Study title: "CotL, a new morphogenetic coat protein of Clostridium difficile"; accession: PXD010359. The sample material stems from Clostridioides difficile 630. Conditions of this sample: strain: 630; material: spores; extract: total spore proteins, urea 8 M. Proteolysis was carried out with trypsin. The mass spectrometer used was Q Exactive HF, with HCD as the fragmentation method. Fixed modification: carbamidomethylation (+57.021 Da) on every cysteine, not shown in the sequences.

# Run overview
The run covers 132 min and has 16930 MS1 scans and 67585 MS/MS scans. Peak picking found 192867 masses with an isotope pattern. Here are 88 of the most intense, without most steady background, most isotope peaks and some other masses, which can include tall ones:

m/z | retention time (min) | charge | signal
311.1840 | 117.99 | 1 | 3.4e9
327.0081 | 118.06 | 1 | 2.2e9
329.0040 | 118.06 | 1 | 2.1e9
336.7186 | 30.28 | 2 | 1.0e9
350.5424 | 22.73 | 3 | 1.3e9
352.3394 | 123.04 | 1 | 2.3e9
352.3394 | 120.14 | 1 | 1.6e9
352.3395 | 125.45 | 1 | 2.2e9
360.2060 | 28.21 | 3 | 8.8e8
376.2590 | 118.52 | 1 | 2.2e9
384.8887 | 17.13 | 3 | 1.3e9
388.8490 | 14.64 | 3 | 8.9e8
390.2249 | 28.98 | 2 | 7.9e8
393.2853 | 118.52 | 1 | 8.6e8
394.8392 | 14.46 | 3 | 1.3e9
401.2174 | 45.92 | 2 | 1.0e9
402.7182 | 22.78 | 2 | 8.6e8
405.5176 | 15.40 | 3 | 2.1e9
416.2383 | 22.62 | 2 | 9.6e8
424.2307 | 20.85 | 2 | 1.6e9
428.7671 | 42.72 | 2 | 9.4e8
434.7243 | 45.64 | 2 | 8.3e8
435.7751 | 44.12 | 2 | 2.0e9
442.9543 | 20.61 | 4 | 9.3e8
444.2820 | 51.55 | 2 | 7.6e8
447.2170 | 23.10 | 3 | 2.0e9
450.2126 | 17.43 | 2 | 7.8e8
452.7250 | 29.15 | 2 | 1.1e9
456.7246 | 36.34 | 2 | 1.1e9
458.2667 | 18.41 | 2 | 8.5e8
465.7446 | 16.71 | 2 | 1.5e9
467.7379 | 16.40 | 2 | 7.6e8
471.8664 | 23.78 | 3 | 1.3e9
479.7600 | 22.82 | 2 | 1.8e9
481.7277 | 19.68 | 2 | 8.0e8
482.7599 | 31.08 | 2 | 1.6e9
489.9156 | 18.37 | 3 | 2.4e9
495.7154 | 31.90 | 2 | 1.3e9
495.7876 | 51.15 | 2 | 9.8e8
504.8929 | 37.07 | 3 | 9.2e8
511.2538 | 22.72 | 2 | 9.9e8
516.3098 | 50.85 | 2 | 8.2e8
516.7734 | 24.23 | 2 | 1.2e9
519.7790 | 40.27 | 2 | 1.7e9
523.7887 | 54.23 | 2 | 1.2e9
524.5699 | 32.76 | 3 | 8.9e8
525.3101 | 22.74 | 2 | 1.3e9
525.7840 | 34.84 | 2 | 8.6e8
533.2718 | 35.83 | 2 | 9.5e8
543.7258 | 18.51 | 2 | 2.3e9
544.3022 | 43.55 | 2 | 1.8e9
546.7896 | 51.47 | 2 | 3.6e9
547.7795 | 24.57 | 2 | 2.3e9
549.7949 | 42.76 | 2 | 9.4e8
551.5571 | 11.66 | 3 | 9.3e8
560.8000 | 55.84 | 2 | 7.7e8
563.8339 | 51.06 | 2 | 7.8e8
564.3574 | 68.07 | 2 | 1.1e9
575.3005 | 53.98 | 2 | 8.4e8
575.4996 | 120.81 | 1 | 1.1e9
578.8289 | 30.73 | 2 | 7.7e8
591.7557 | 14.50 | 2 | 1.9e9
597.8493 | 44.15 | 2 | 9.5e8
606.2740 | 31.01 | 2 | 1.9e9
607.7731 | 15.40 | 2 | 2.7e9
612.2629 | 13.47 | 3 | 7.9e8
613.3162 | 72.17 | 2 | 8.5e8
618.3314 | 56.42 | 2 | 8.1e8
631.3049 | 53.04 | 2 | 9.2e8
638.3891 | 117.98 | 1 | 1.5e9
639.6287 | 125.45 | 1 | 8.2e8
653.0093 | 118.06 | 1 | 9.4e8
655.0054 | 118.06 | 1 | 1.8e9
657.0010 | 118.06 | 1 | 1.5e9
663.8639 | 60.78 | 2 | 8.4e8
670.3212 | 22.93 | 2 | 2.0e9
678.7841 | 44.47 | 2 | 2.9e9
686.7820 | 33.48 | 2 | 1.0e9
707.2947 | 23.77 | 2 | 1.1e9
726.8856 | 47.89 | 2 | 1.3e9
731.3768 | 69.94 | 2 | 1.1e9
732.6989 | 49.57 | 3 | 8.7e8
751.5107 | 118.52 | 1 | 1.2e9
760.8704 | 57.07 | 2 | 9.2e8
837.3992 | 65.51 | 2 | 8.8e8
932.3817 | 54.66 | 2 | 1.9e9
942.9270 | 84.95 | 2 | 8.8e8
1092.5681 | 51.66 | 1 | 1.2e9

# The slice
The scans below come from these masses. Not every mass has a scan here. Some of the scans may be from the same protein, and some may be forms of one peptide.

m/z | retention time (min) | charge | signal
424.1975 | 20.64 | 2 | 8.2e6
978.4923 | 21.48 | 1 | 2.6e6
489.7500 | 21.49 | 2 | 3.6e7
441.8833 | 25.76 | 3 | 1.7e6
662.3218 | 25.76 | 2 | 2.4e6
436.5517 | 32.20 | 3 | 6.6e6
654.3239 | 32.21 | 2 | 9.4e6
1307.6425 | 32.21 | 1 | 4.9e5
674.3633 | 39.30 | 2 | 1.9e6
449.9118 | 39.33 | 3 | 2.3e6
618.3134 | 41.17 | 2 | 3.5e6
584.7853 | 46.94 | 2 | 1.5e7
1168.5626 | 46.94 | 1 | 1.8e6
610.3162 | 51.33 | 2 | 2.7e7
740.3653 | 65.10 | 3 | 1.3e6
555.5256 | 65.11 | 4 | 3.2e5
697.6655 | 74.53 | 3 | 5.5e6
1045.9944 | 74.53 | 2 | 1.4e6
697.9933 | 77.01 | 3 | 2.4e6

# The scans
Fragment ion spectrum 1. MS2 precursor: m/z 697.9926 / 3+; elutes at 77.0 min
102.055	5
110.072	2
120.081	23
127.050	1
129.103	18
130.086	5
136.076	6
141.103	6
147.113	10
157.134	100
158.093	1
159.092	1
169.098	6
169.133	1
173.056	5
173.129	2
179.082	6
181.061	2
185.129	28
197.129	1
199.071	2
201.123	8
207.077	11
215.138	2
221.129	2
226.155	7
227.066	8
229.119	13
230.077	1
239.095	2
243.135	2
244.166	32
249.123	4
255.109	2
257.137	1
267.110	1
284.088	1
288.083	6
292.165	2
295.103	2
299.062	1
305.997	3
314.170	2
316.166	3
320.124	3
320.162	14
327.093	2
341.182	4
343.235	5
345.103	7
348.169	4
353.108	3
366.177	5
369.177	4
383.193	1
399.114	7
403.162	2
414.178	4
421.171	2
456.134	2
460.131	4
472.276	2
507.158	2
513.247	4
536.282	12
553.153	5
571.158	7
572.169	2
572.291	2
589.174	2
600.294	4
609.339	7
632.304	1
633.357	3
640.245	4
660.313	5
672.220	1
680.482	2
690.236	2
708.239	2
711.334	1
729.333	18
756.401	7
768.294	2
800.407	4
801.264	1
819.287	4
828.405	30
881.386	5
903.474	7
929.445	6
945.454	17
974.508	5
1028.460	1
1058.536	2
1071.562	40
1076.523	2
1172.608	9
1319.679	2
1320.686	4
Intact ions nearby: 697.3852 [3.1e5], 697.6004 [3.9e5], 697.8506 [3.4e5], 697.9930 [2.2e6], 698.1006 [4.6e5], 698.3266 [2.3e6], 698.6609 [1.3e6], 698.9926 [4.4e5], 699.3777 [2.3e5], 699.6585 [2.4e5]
Rank 1: AIEN[Deamidated]GDGDFTPAFFHEVPK - 90%
Source protein: 4-hydroxybutyrate CoA transferase (cat2, Q185L2)
Identified fragments:
157.13	a2
1071.56	y9
244.17	y2
185.13	b2
120.08	immonium F
729.33	int(PAFFHE)
129.10	y1-18
229.12	int(EV)
536.28	y9^2+
147.11	y1
1172.61	y10
201.12	int(EV-28)
756.40	y6
903.47	y7
609.34	y5
226.16	y2-18
345.10	int(N[Deamidated]GDG)
141.10	int(PA-28)
169.10	int(PA)
288.08	int(N[Deamidated]GD)
366.18	int(HEV)
102.06	immonium E
881.39	y16-17^2+
343.24	y3
173.06	int(N[Deamidated]G)
974.51	y8
130.09	y1-17
513.25	int(FHEV)
600.29	int(PAFFH)
249.12	int(FT)
348.17	int(HEV-18)
414.18	int(FHE)
316.17	int(PAF)
320.12	int(GDF)
472.28	y4
221.13	int(FT-28)
421.17	int(GDFT)
110.07	immonium H
314.17	b3
243.14	int(IE)
215.14	int(IE-28)
1319.68	y11
267.11	int(HE)
169.13	int(VP-28)
230.08	int(GDG)
197.13	int(VP)

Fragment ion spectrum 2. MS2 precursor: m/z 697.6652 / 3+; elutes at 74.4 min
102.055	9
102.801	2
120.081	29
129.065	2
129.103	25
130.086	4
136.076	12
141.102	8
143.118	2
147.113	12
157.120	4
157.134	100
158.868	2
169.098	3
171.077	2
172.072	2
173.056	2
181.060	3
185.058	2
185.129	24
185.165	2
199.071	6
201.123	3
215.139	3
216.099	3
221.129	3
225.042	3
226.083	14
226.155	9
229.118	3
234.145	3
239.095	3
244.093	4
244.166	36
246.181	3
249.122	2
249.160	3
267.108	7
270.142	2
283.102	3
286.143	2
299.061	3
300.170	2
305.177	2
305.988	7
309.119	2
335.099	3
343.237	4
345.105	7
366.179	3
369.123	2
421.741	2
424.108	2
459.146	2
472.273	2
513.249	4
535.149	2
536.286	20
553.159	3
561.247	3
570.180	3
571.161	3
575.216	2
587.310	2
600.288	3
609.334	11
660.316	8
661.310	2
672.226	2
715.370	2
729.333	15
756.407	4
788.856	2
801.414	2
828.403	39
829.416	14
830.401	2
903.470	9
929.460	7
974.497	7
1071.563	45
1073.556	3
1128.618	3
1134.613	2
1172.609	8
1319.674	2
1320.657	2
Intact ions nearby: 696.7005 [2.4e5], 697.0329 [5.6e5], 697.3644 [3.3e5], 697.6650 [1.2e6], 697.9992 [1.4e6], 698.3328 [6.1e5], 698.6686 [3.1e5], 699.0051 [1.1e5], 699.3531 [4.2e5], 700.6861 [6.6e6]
Relative to scan 1, this peptide measures about 0.98 Da lighter. Recurring here: that scan's y5, y6, y7, y8, y9, y9^2+, y10 and y11.
Rank 1: AIENGDGDFTPAFFHEVPK - 99%
Source protein: 4-hydroxybutyrate CoA transferase (cat2, Q185L2)
Identified fragments:
157.13	a2
1071.56	y9
244.17	y2
120.08	immonium F
129.10	y1-18
185.13	b2
536.29	y9^2+
729.33	int(PAFFHE)
226.08	int(EN-18)
147.11	y1
609.33	y5
226.16	y2-18
903.47	y7
102.06	immonium E
141.10	int(PA-28)
1172.61	y10
345.11	int(GDGD)
974.50	y8
267.11	int(HE)
130.09	y1-17
244.09	int(EN)
756.41	y6
343.24	y3
513.25	int(FHEV)
221.13	int(FT-28)
201.12	int(EV-28)
561.25	int(FFHE)
216.10	int(EN-28)
169.10	int(PA)
366.18	int(AFF)
229.12	int(EV)
1319.67	y11
472.27	y4
172.07	int(NG)
249.12	int(FT)
173.06	int(GD)
270.14	int(TPA)
305.18	y5^2+

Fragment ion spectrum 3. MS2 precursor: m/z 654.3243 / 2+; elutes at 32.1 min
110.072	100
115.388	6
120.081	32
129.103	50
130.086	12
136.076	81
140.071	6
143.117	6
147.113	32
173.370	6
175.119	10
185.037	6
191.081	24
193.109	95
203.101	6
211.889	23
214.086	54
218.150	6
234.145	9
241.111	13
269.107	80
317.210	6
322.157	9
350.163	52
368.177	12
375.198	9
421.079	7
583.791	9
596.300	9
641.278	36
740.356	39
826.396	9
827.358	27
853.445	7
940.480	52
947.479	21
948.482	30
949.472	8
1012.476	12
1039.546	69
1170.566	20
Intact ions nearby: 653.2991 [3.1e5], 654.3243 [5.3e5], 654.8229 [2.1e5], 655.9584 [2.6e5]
Rank 1: HMVSLGSGGYTAK - 99%
Source protein: 4-hydroxybutyrate CoA transferase (cat2, Q185L2)
Identified fragments:
110.07	immonium H
136.08	immonium Y
269.11	b2
1039.55	y11
940.48	y10
350.16	b3-18
129.10	y1-18
740.36	y8
147.11	y1
1170.57	y12
241.11	a2
368.18	b3
130.09	y1-17
596.30	y6
826.40	b9
853.45	y9
218.15	y2

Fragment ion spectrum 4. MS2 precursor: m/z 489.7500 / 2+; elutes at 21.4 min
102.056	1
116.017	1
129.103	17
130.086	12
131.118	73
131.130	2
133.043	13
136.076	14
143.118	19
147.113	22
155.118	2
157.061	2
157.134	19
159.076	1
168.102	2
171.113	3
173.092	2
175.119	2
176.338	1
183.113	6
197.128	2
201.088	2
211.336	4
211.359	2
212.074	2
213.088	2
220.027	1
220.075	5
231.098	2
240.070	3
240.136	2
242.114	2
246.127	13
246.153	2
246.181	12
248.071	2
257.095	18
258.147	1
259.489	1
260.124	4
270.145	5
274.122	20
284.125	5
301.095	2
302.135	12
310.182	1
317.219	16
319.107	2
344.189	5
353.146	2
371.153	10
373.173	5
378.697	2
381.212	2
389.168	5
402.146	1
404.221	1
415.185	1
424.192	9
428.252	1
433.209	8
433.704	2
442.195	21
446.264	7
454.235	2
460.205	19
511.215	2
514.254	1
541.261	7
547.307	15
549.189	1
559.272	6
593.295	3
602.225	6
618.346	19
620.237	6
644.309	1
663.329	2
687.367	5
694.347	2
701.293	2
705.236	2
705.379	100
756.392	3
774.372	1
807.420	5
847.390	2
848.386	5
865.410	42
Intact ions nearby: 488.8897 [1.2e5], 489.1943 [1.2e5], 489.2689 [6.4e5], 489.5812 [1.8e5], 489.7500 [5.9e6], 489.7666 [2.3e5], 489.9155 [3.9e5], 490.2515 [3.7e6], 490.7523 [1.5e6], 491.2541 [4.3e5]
Rank 1: LCSATEAVK - 99%
Source protein: 4-hydroxybutyrate CoA transferase (cat2, Q185L2)
Identified fragments:
705.38	y7
865.41	y8
147.11	y1
274.12	b2
618.35	y6
143.12	int(AV-28)
129.10	y1-18
317.22	y3
547.31	y5
246.13	a2
133.04	immonium C(cam)
130.09	y1-17
302.14	int(ATE)
246.18	y2
433.21	y8^2+
446.26	y4
687.37	y7-18
373.17	int(ATEA)
344.19	y7-18^2+
389.17	int(SATE)
220.08	int(CS-28)
284.13	int(ATE-18)
848.39	y8-17
260.12	int(SAT)
171.11	int(AV)
242.11	int(SAT-18)
231.10	int(TE)
173.09	int(AT)
301.10	int(CSA-18)
319.11	int(CSA)
248.07	int(CS)
213.09	int(TE-18)
201.09	int(EA)
428.25	y4-18
102.06	immonium E
159.08	int(SA)

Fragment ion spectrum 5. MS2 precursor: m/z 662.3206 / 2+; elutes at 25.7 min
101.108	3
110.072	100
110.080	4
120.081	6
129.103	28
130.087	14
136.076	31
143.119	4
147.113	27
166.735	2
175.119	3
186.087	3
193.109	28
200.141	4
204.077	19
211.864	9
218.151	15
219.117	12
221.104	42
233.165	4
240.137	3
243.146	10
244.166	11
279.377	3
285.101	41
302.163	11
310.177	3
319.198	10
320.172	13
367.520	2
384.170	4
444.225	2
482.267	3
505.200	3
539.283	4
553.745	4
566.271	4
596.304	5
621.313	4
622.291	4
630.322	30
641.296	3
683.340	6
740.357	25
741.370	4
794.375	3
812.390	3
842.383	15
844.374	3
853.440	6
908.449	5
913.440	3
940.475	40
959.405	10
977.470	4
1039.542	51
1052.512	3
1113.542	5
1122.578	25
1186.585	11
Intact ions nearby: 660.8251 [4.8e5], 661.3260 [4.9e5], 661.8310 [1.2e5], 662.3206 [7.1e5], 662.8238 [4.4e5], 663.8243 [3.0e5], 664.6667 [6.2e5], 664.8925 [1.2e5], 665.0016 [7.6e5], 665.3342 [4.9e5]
Relative to scan 3, this peptide measures about 15.99 Da heavier. Shared peaks include that scan's y1, y2, y6, y8, y9, y10 and y11. Shifted by that mass: scan 3's b2 to 285.10, b3 to 384.17, b9 to 842.38, y12 to 1186.59.
Rank 1: HM[Oxidation]VSLGSGGYTAK - 99%
Source protein: 4-hydroxybutyrate CoA transferase (cat2, Q185L2)
Identified fragments:
110.07	immonium H
1039.54	y11
221.10	b2-64
285.10	b2
940.48	y10
136.08	immonium Y
630.32	precursor-64^2+
129.10	y1-18
147.11	y1
740.36	y8
1122.58	y12-64
218.15	y2
842.38	b9
130.09	y1-17
320.17	b3-64
1186.59	y12
319.20	y3
683.34	y7
853.44	y9
596.30	y6
553.75	b11^2+
539.28	y5
200.14	y2-18
566.27	b5-18
384.17	b3
482.27	y4
101.11	immonium K

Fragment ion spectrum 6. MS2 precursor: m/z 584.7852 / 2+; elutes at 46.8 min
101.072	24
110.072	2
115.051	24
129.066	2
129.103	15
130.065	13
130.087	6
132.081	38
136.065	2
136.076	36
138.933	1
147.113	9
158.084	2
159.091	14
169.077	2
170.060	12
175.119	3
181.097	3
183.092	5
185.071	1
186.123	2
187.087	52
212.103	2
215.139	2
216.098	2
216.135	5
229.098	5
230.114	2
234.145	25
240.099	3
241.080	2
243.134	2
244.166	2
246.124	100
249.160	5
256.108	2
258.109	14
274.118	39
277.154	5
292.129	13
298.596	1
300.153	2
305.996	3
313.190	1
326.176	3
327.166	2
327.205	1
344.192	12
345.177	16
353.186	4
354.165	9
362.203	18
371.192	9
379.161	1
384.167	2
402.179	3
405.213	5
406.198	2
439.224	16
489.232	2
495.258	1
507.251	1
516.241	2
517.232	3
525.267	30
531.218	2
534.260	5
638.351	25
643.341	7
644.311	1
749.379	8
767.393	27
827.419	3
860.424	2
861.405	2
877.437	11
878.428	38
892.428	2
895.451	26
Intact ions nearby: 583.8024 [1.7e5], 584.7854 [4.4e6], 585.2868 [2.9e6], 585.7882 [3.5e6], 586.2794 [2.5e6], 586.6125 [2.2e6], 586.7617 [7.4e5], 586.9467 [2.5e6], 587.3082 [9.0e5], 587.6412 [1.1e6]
Rank 1: SWQELYQSK - 99%
Source protein: 4-hydroxybutyrate CoA transferase (cat2, Q185L2)
Identified fragments:
246.12	a2
274.12	b2
878.43	y7-17
136.08	immonium Y
525.27	y4
767.39	y6
895.45	y7
234.15	y2
638.35	y5
101.07	immonium Q
362.20	y3
345.18	y3-17
439.22	y7-18^2+
129.10	y1-18
159.09	immonium W
258.11	int(QE)
292.13	int(YQ)
344.19	y3-18
877.44	y7-18
147.11	y1
371.19	int(QEL)
749.38	y6-18
130.09	y1-17
405.21	int(LYQ)
249.16	int(LY-28)
216.14	y2-18
277.15	int(LY)
402.18	b3
240.10	int(QE-18)
230.11	int(QE-28)
384.17	b3-18
531.22	b4
256.11	b2-18
216.10	int(QS)
215.14	int(EL-28)
406.20	int(ELY)
243.13	int(EL)
379.16	int(YQS)
507.25	y4-18

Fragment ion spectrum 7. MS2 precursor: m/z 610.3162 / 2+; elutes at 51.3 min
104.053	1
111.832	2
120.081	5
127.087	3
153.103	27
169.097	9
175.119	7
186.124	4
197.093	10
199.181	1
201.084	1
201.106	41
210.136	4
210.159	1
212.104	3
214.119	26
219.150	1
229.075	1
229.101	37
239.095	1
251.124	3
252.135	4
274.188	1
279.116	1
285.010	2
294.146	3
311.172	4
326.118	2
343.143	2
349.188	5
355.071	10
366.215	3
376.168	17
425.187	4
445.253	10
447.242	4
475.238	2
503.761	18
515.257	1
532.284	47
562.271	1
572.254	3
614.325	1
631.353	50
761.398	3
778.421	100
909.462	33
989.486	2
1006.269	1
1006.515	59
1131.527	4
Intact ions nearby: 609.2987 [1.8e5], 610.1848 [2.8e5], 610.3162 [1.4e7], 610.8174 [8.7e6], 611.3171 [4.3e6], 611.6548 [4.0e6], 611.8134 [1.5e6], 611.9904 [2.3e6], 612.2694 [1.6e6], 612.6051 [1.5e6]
Rank 1: VNPMFVSGNVR - 99%
Source protein: 4-hydroxybutyrate CoA transferase (cat2, Q185L2)
Identified fragments:
778.42	y7
1006.52	y9
631.35	y6
532.28	y5
201.11	int(PM-28)
229.10	int(PM)
909.46	y8
214.12	b2
503.76	y9^2+
376.17	int(PMF)
445.25	y4
197.09	b2-17
175.12	y1
120.08	immonium F
425.19	b4-17
186.12	a2
311.17	b3
294.15	b3-17
212.10	int(NP)
251.12	int(MF-28)
572.25	b5-17
761.40	y7-17
475.24	int(PMFV)
343.14	int(NPM)
989.49	y9-17
279.12	int(MF)
104.05	immonium M
562.27	int(PMFVS)
274.19	y2
515.26	y5-17
614.33	y6-17

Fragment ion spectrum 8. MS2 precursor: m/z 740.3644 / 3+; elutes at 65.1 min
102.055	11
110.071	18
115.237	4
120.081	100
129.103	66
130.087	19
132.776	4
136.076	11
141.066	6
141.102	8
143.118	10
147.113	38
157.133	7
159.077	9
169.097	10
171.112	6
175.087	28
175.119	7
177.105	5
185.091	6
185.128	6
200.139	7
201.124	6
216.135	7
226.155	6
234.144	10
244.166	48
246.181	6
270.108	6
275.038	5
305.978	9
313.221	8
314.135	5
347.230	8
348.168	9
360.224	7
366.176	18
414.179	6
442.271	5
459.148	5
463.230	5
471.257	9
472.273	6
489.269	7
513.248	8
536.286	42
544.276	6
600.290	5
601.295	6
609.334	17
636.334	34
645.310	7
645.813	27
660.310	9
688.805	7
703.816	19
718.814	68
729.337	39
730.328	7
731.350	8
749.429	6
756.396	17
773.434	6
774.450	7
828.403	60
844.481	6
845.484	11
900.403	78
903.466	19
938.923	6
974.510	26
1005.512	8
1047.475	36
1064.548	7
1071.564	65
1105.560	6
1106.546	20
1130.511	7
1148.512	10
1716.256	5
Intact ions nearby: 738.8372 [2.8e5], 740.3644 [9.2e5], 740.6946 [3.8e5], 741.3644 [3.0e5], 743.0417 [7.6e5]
Against scan 2, this peptide measures about 128.10 Da heavier. Recurring here: that scan's y2, y4, y5, y6, y7, y8, y9 and y9^2+. Moved by the same mass: scan 2's b2 to 313.22 (b3 here).
Rank 1: KAIENGDGDFTPAFFHEVPK - 99%
Source protein: 4-hydroxybutyrate CoA transferase (cat2, Q185L2)
Identified fragments:
120.08	immonium F
900.40	b9
129.10	y1-18
1071.56	y9
244.17	y2
536.29	y9^2+
729.34	int(PAFFHE)
147.11	y1
1047.48	b10
974.51	y8
903.47	y7
130.09	y1-17
110.07	immonium H
366.18	int(HEV)
609.33	y5
756.40	y6
102.06	immonium E
1148.51	b11
169.10	int(PA)
348.17	int(HEV-18)
513.25	int(FHEV)
313.22	b3
141.10	int(PA-28)
200.14	b2
1130.51	b11-18
157.13	int(AI-28)
472.27	y4
414.18	int(FHE)
938.92	b17^2+
226.16	y2-18
185.13	int(AI)
463.23	int(PAFF)
600.29	int(PAFFH)
442.27	b4

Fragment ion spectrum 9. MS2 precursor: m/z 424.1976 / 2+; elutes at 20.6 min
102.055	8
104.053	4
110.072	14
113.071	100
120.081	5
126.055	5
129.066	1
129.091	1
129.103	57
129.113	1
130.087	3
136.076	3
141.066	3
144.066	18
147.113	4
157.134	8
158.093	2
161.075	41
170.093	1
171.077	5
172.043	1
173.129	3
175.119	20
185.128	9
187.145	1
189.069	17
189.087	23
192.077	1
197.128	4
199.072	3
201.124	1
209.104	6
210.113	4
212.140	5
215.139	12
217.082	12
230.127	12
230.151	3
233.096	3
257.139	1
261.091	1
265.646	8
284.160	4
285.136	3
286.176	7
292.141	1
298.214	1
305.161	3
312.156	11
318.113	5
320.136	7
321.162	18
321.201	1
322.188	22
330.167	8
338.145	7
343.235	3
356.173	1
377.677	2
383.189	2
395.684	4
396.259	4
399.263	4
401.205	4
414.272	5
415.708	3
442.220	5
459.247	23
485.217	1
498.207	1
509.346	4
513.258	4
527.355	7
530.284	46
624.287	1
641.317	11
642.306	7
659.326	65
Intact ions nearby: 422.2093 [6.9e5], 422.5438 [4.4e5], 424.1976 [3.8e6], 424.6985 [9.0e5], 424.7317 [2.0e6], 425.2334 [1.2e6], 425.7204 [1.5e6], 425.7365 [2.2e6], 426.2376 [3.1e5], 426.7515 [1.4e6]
Rank 1: GMEAHFR - 99%
Source protein: 4-hydroxybutyrate CoA transferase (cat2, Q185L2)
Identified fragments:
659.33	y5
530.28	y4
161.08	a2
459.25	y3
322.19	y2
175.12	y1
321.16	y5-18^2+
189.07	b2
110.07	immonium H
641.32	y5-18
265.65	y4^2+
102.06	immonium E
330.17	y5^2+
320.14	int(EAH-18)
642.31	y5-17
338.15	int(EAH)
209.10	int(AH)
120.08	immonium F
442.22	y3-17
318.11	b3
395.68	y6^2+
104.05	immonium M
513.26	y4-17
305.16	y2-17
285.14	int(HF)
233.10	int(ME-28)
158.09	y1-17
485.22	int(EAHF)
261.09	int(ME)
129.11	immonium R
356.17	int(AHF)
257.14	int(HF-28)

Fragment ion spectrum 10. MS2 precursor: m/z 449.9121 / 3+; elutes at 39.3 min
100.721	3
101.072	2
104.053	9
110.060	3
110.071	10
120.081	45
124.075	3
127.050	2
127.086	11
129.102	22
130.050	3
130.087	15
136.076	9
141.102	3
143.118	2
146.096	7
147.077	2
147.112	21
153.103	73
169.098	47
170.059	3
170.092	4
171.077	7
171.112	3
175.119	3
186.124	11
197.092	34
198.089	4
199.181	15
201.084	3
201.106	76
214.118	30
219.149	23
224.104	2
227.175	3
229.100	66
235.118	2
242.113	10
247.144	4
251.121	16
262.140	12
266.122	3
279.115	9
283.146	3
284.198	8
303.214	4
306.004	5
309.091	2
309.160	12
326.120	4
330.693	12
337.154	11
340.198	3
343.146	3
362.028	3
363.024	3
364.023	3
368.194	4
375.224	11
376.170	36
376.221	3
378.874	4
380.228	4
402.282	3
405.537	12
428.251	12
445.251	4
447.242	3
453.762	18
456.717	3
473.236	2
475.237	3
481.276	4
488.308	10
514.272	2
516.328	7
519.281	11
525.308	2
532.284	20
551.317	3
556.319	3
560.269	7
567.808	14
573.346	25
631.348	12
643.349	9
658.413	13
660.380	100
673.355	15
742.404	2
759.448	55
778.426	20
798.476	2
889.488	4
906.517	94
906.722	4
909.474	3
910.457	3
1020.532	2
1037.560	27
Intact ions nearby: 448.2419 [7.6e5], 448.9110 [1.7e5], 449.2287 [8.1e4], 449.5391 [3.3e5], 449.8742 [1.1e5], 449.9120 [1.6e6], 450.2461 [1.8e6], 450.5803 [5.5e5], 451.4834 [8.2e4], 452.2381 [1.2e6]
Relative to scan 7, the neutral mass is about 128.10 Da heavier. The peaks in common include that scan's b2. Shifted by that mass: that scan's y1 to 303.21 (y2 here), y2 to 402.28 (y3 here), y4 to 573.35 (y5 here), y5 to 660.38 (y6 here), y6 to 759.45 (y7 here).
Rank 1: VNPMFVSGNVRK - 99%
Source protein: 4-hydroxybutyrate CoA transferase (cat2, Q185L2)
Identified fragments:
660.38	y6
906.52	y8
201.11	int(PM-28)
229.10	int(PM)
759.45	y7
120.08	immonium F
376.17	int(PMF)
197.09	b2-17
214.12	b2
1037.56	y9
573.35	y5
219.15	int(FV-28)
129.10	y1-18
147.11	y1
453.76	y8^2+
251.12	int(MF-28)
130.09	y1-17
567.81	y10^2+
330.69	y6^2+
186.12	a2
519.28	y9^2+
279.12	int(MF)
643.35	y6-17
104.05	immonium M
516.33	y4
247.14	int(FV)
380.23	y7^2+
303.21	y2
445.25	y8-17^2+
889.49	y8-17
378.87	y10^3+
475.24	int(PMFV)
402.28	y3
343.15	int(NPM)
556.32	y5-17
1020.53	y9-17

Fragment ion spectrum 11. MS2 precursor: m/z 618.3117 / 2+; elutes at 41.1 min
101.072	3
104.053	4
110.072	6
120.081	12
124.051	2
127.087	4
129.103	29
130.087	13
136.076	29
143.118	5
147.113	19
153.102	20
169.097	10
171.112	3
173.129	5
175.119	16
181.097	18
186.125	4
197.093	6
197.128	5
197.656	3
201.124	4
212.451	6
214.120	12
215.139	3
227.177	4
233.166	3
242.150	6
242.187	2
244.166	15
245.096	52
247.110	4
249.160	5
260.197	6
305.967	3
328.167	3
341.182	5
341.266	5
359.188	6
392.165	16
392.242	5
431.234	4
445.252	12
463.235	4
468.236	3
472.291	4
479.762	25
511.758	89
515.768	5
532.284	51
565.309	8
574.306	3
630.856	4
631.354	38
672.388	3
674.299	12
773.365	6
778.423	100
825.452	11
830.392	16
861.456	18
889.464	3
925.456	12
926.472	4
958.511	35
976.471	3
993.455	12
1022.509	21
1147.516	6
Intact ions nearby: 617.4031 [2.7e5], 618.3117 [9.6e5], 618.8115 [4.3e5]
Against scan 7, this peptide measures about 15.99 Da heavier. Shared peaks include scan 7's b2, y1, y4, y5, y6 and y7. Shifted by that mass, divided by the ion's charge: scan 7's y8 to 925.46, y9 to 1022.51, y9^2+ to 511.76.
Rank 1: VNPM[Oxidation]FVSGNVR - 99%
Source protein: 4-hydroxybutyrate CoA transferase (cat2, Q185L2)
Identified fragments:
778.42	y7
511.76	y9^2+
245.10	int(PM[Oxidation])
532.28	y5
631.35	y6
958.51	y9-64
479.76	y9-64^2+
1022.51	y9
861.46	y8-64
392.17	int(PM[Oxidation]F)
830.39	b8-18
175.12	y1
120.08	immonium F
214.12	b2
445.25	y4
925.46	y8
197.09	b2-17
773.37	b7-18
463.24	y8^2+
104.05	immonium M
431.23	y8-64^2+
186.13	a2

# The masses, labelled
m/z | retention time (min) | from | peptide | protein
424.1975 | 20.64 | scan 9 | GMEAHFR | cat2
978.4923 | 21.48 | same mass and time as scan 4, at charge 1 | LCSATEAVK | cat2
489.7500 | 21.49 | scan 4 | LCSATEAVK | cat2
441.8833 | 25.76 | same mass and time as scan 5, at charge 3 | HM[Oxidation]VSLGSGGYTAK | cat2
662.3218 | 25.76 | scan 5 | HM[Oxidation]VSLGSGGYTAK | cat2
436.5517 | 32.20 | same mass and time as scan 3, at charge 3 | HMVSLGSGGYTAK | cat2
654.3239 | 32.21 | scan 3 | HMVSLGSGGYTAK | cat2
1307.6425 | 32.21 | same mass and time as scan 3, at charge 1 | HMVSLGSGGYTAK | cat2
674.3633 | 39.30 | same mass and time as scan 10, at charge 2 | VNPMFVSGNVRK | cat2
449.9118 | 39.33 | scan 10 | VNPMFVSGNVRK | cat2
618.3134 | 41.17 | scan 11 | VNPM[Oxidation]FVSGNVR | cat2
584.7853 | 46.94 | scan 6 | SWQELYQSK | cat2
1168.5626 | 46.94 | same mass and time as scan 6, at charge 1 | SWQELYQSK | cat2
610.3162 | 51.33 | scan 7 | VNPMFVSGNVR | cat2
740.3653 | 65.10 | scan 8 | KAIENGDGDFTPAFFHEVPK | cat2
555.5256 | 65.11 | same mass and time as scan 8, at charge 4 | KAIENGDGDFTPAFFHEVPK | cat2
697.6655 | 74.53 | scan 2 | AIENGDGDFTPAFFHEVPK | cat2
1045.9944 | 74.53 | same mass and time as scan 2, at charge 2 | AIENGDGDFTPAFFHEVPK | cat2
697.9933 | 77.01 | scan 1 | AIEN[Deamidated]GDGDFTPAFFHEVPK | cat2

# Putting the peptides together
- Scans 1, 2, 3, 4, 5, 6, 7, 8, 9, 10 and 11: 8 peptides of 4-hydroxybutyrate CoA transferase (cat2, Q185L2). These scans cover residues 2-19 and 57-107 of its 435 residues.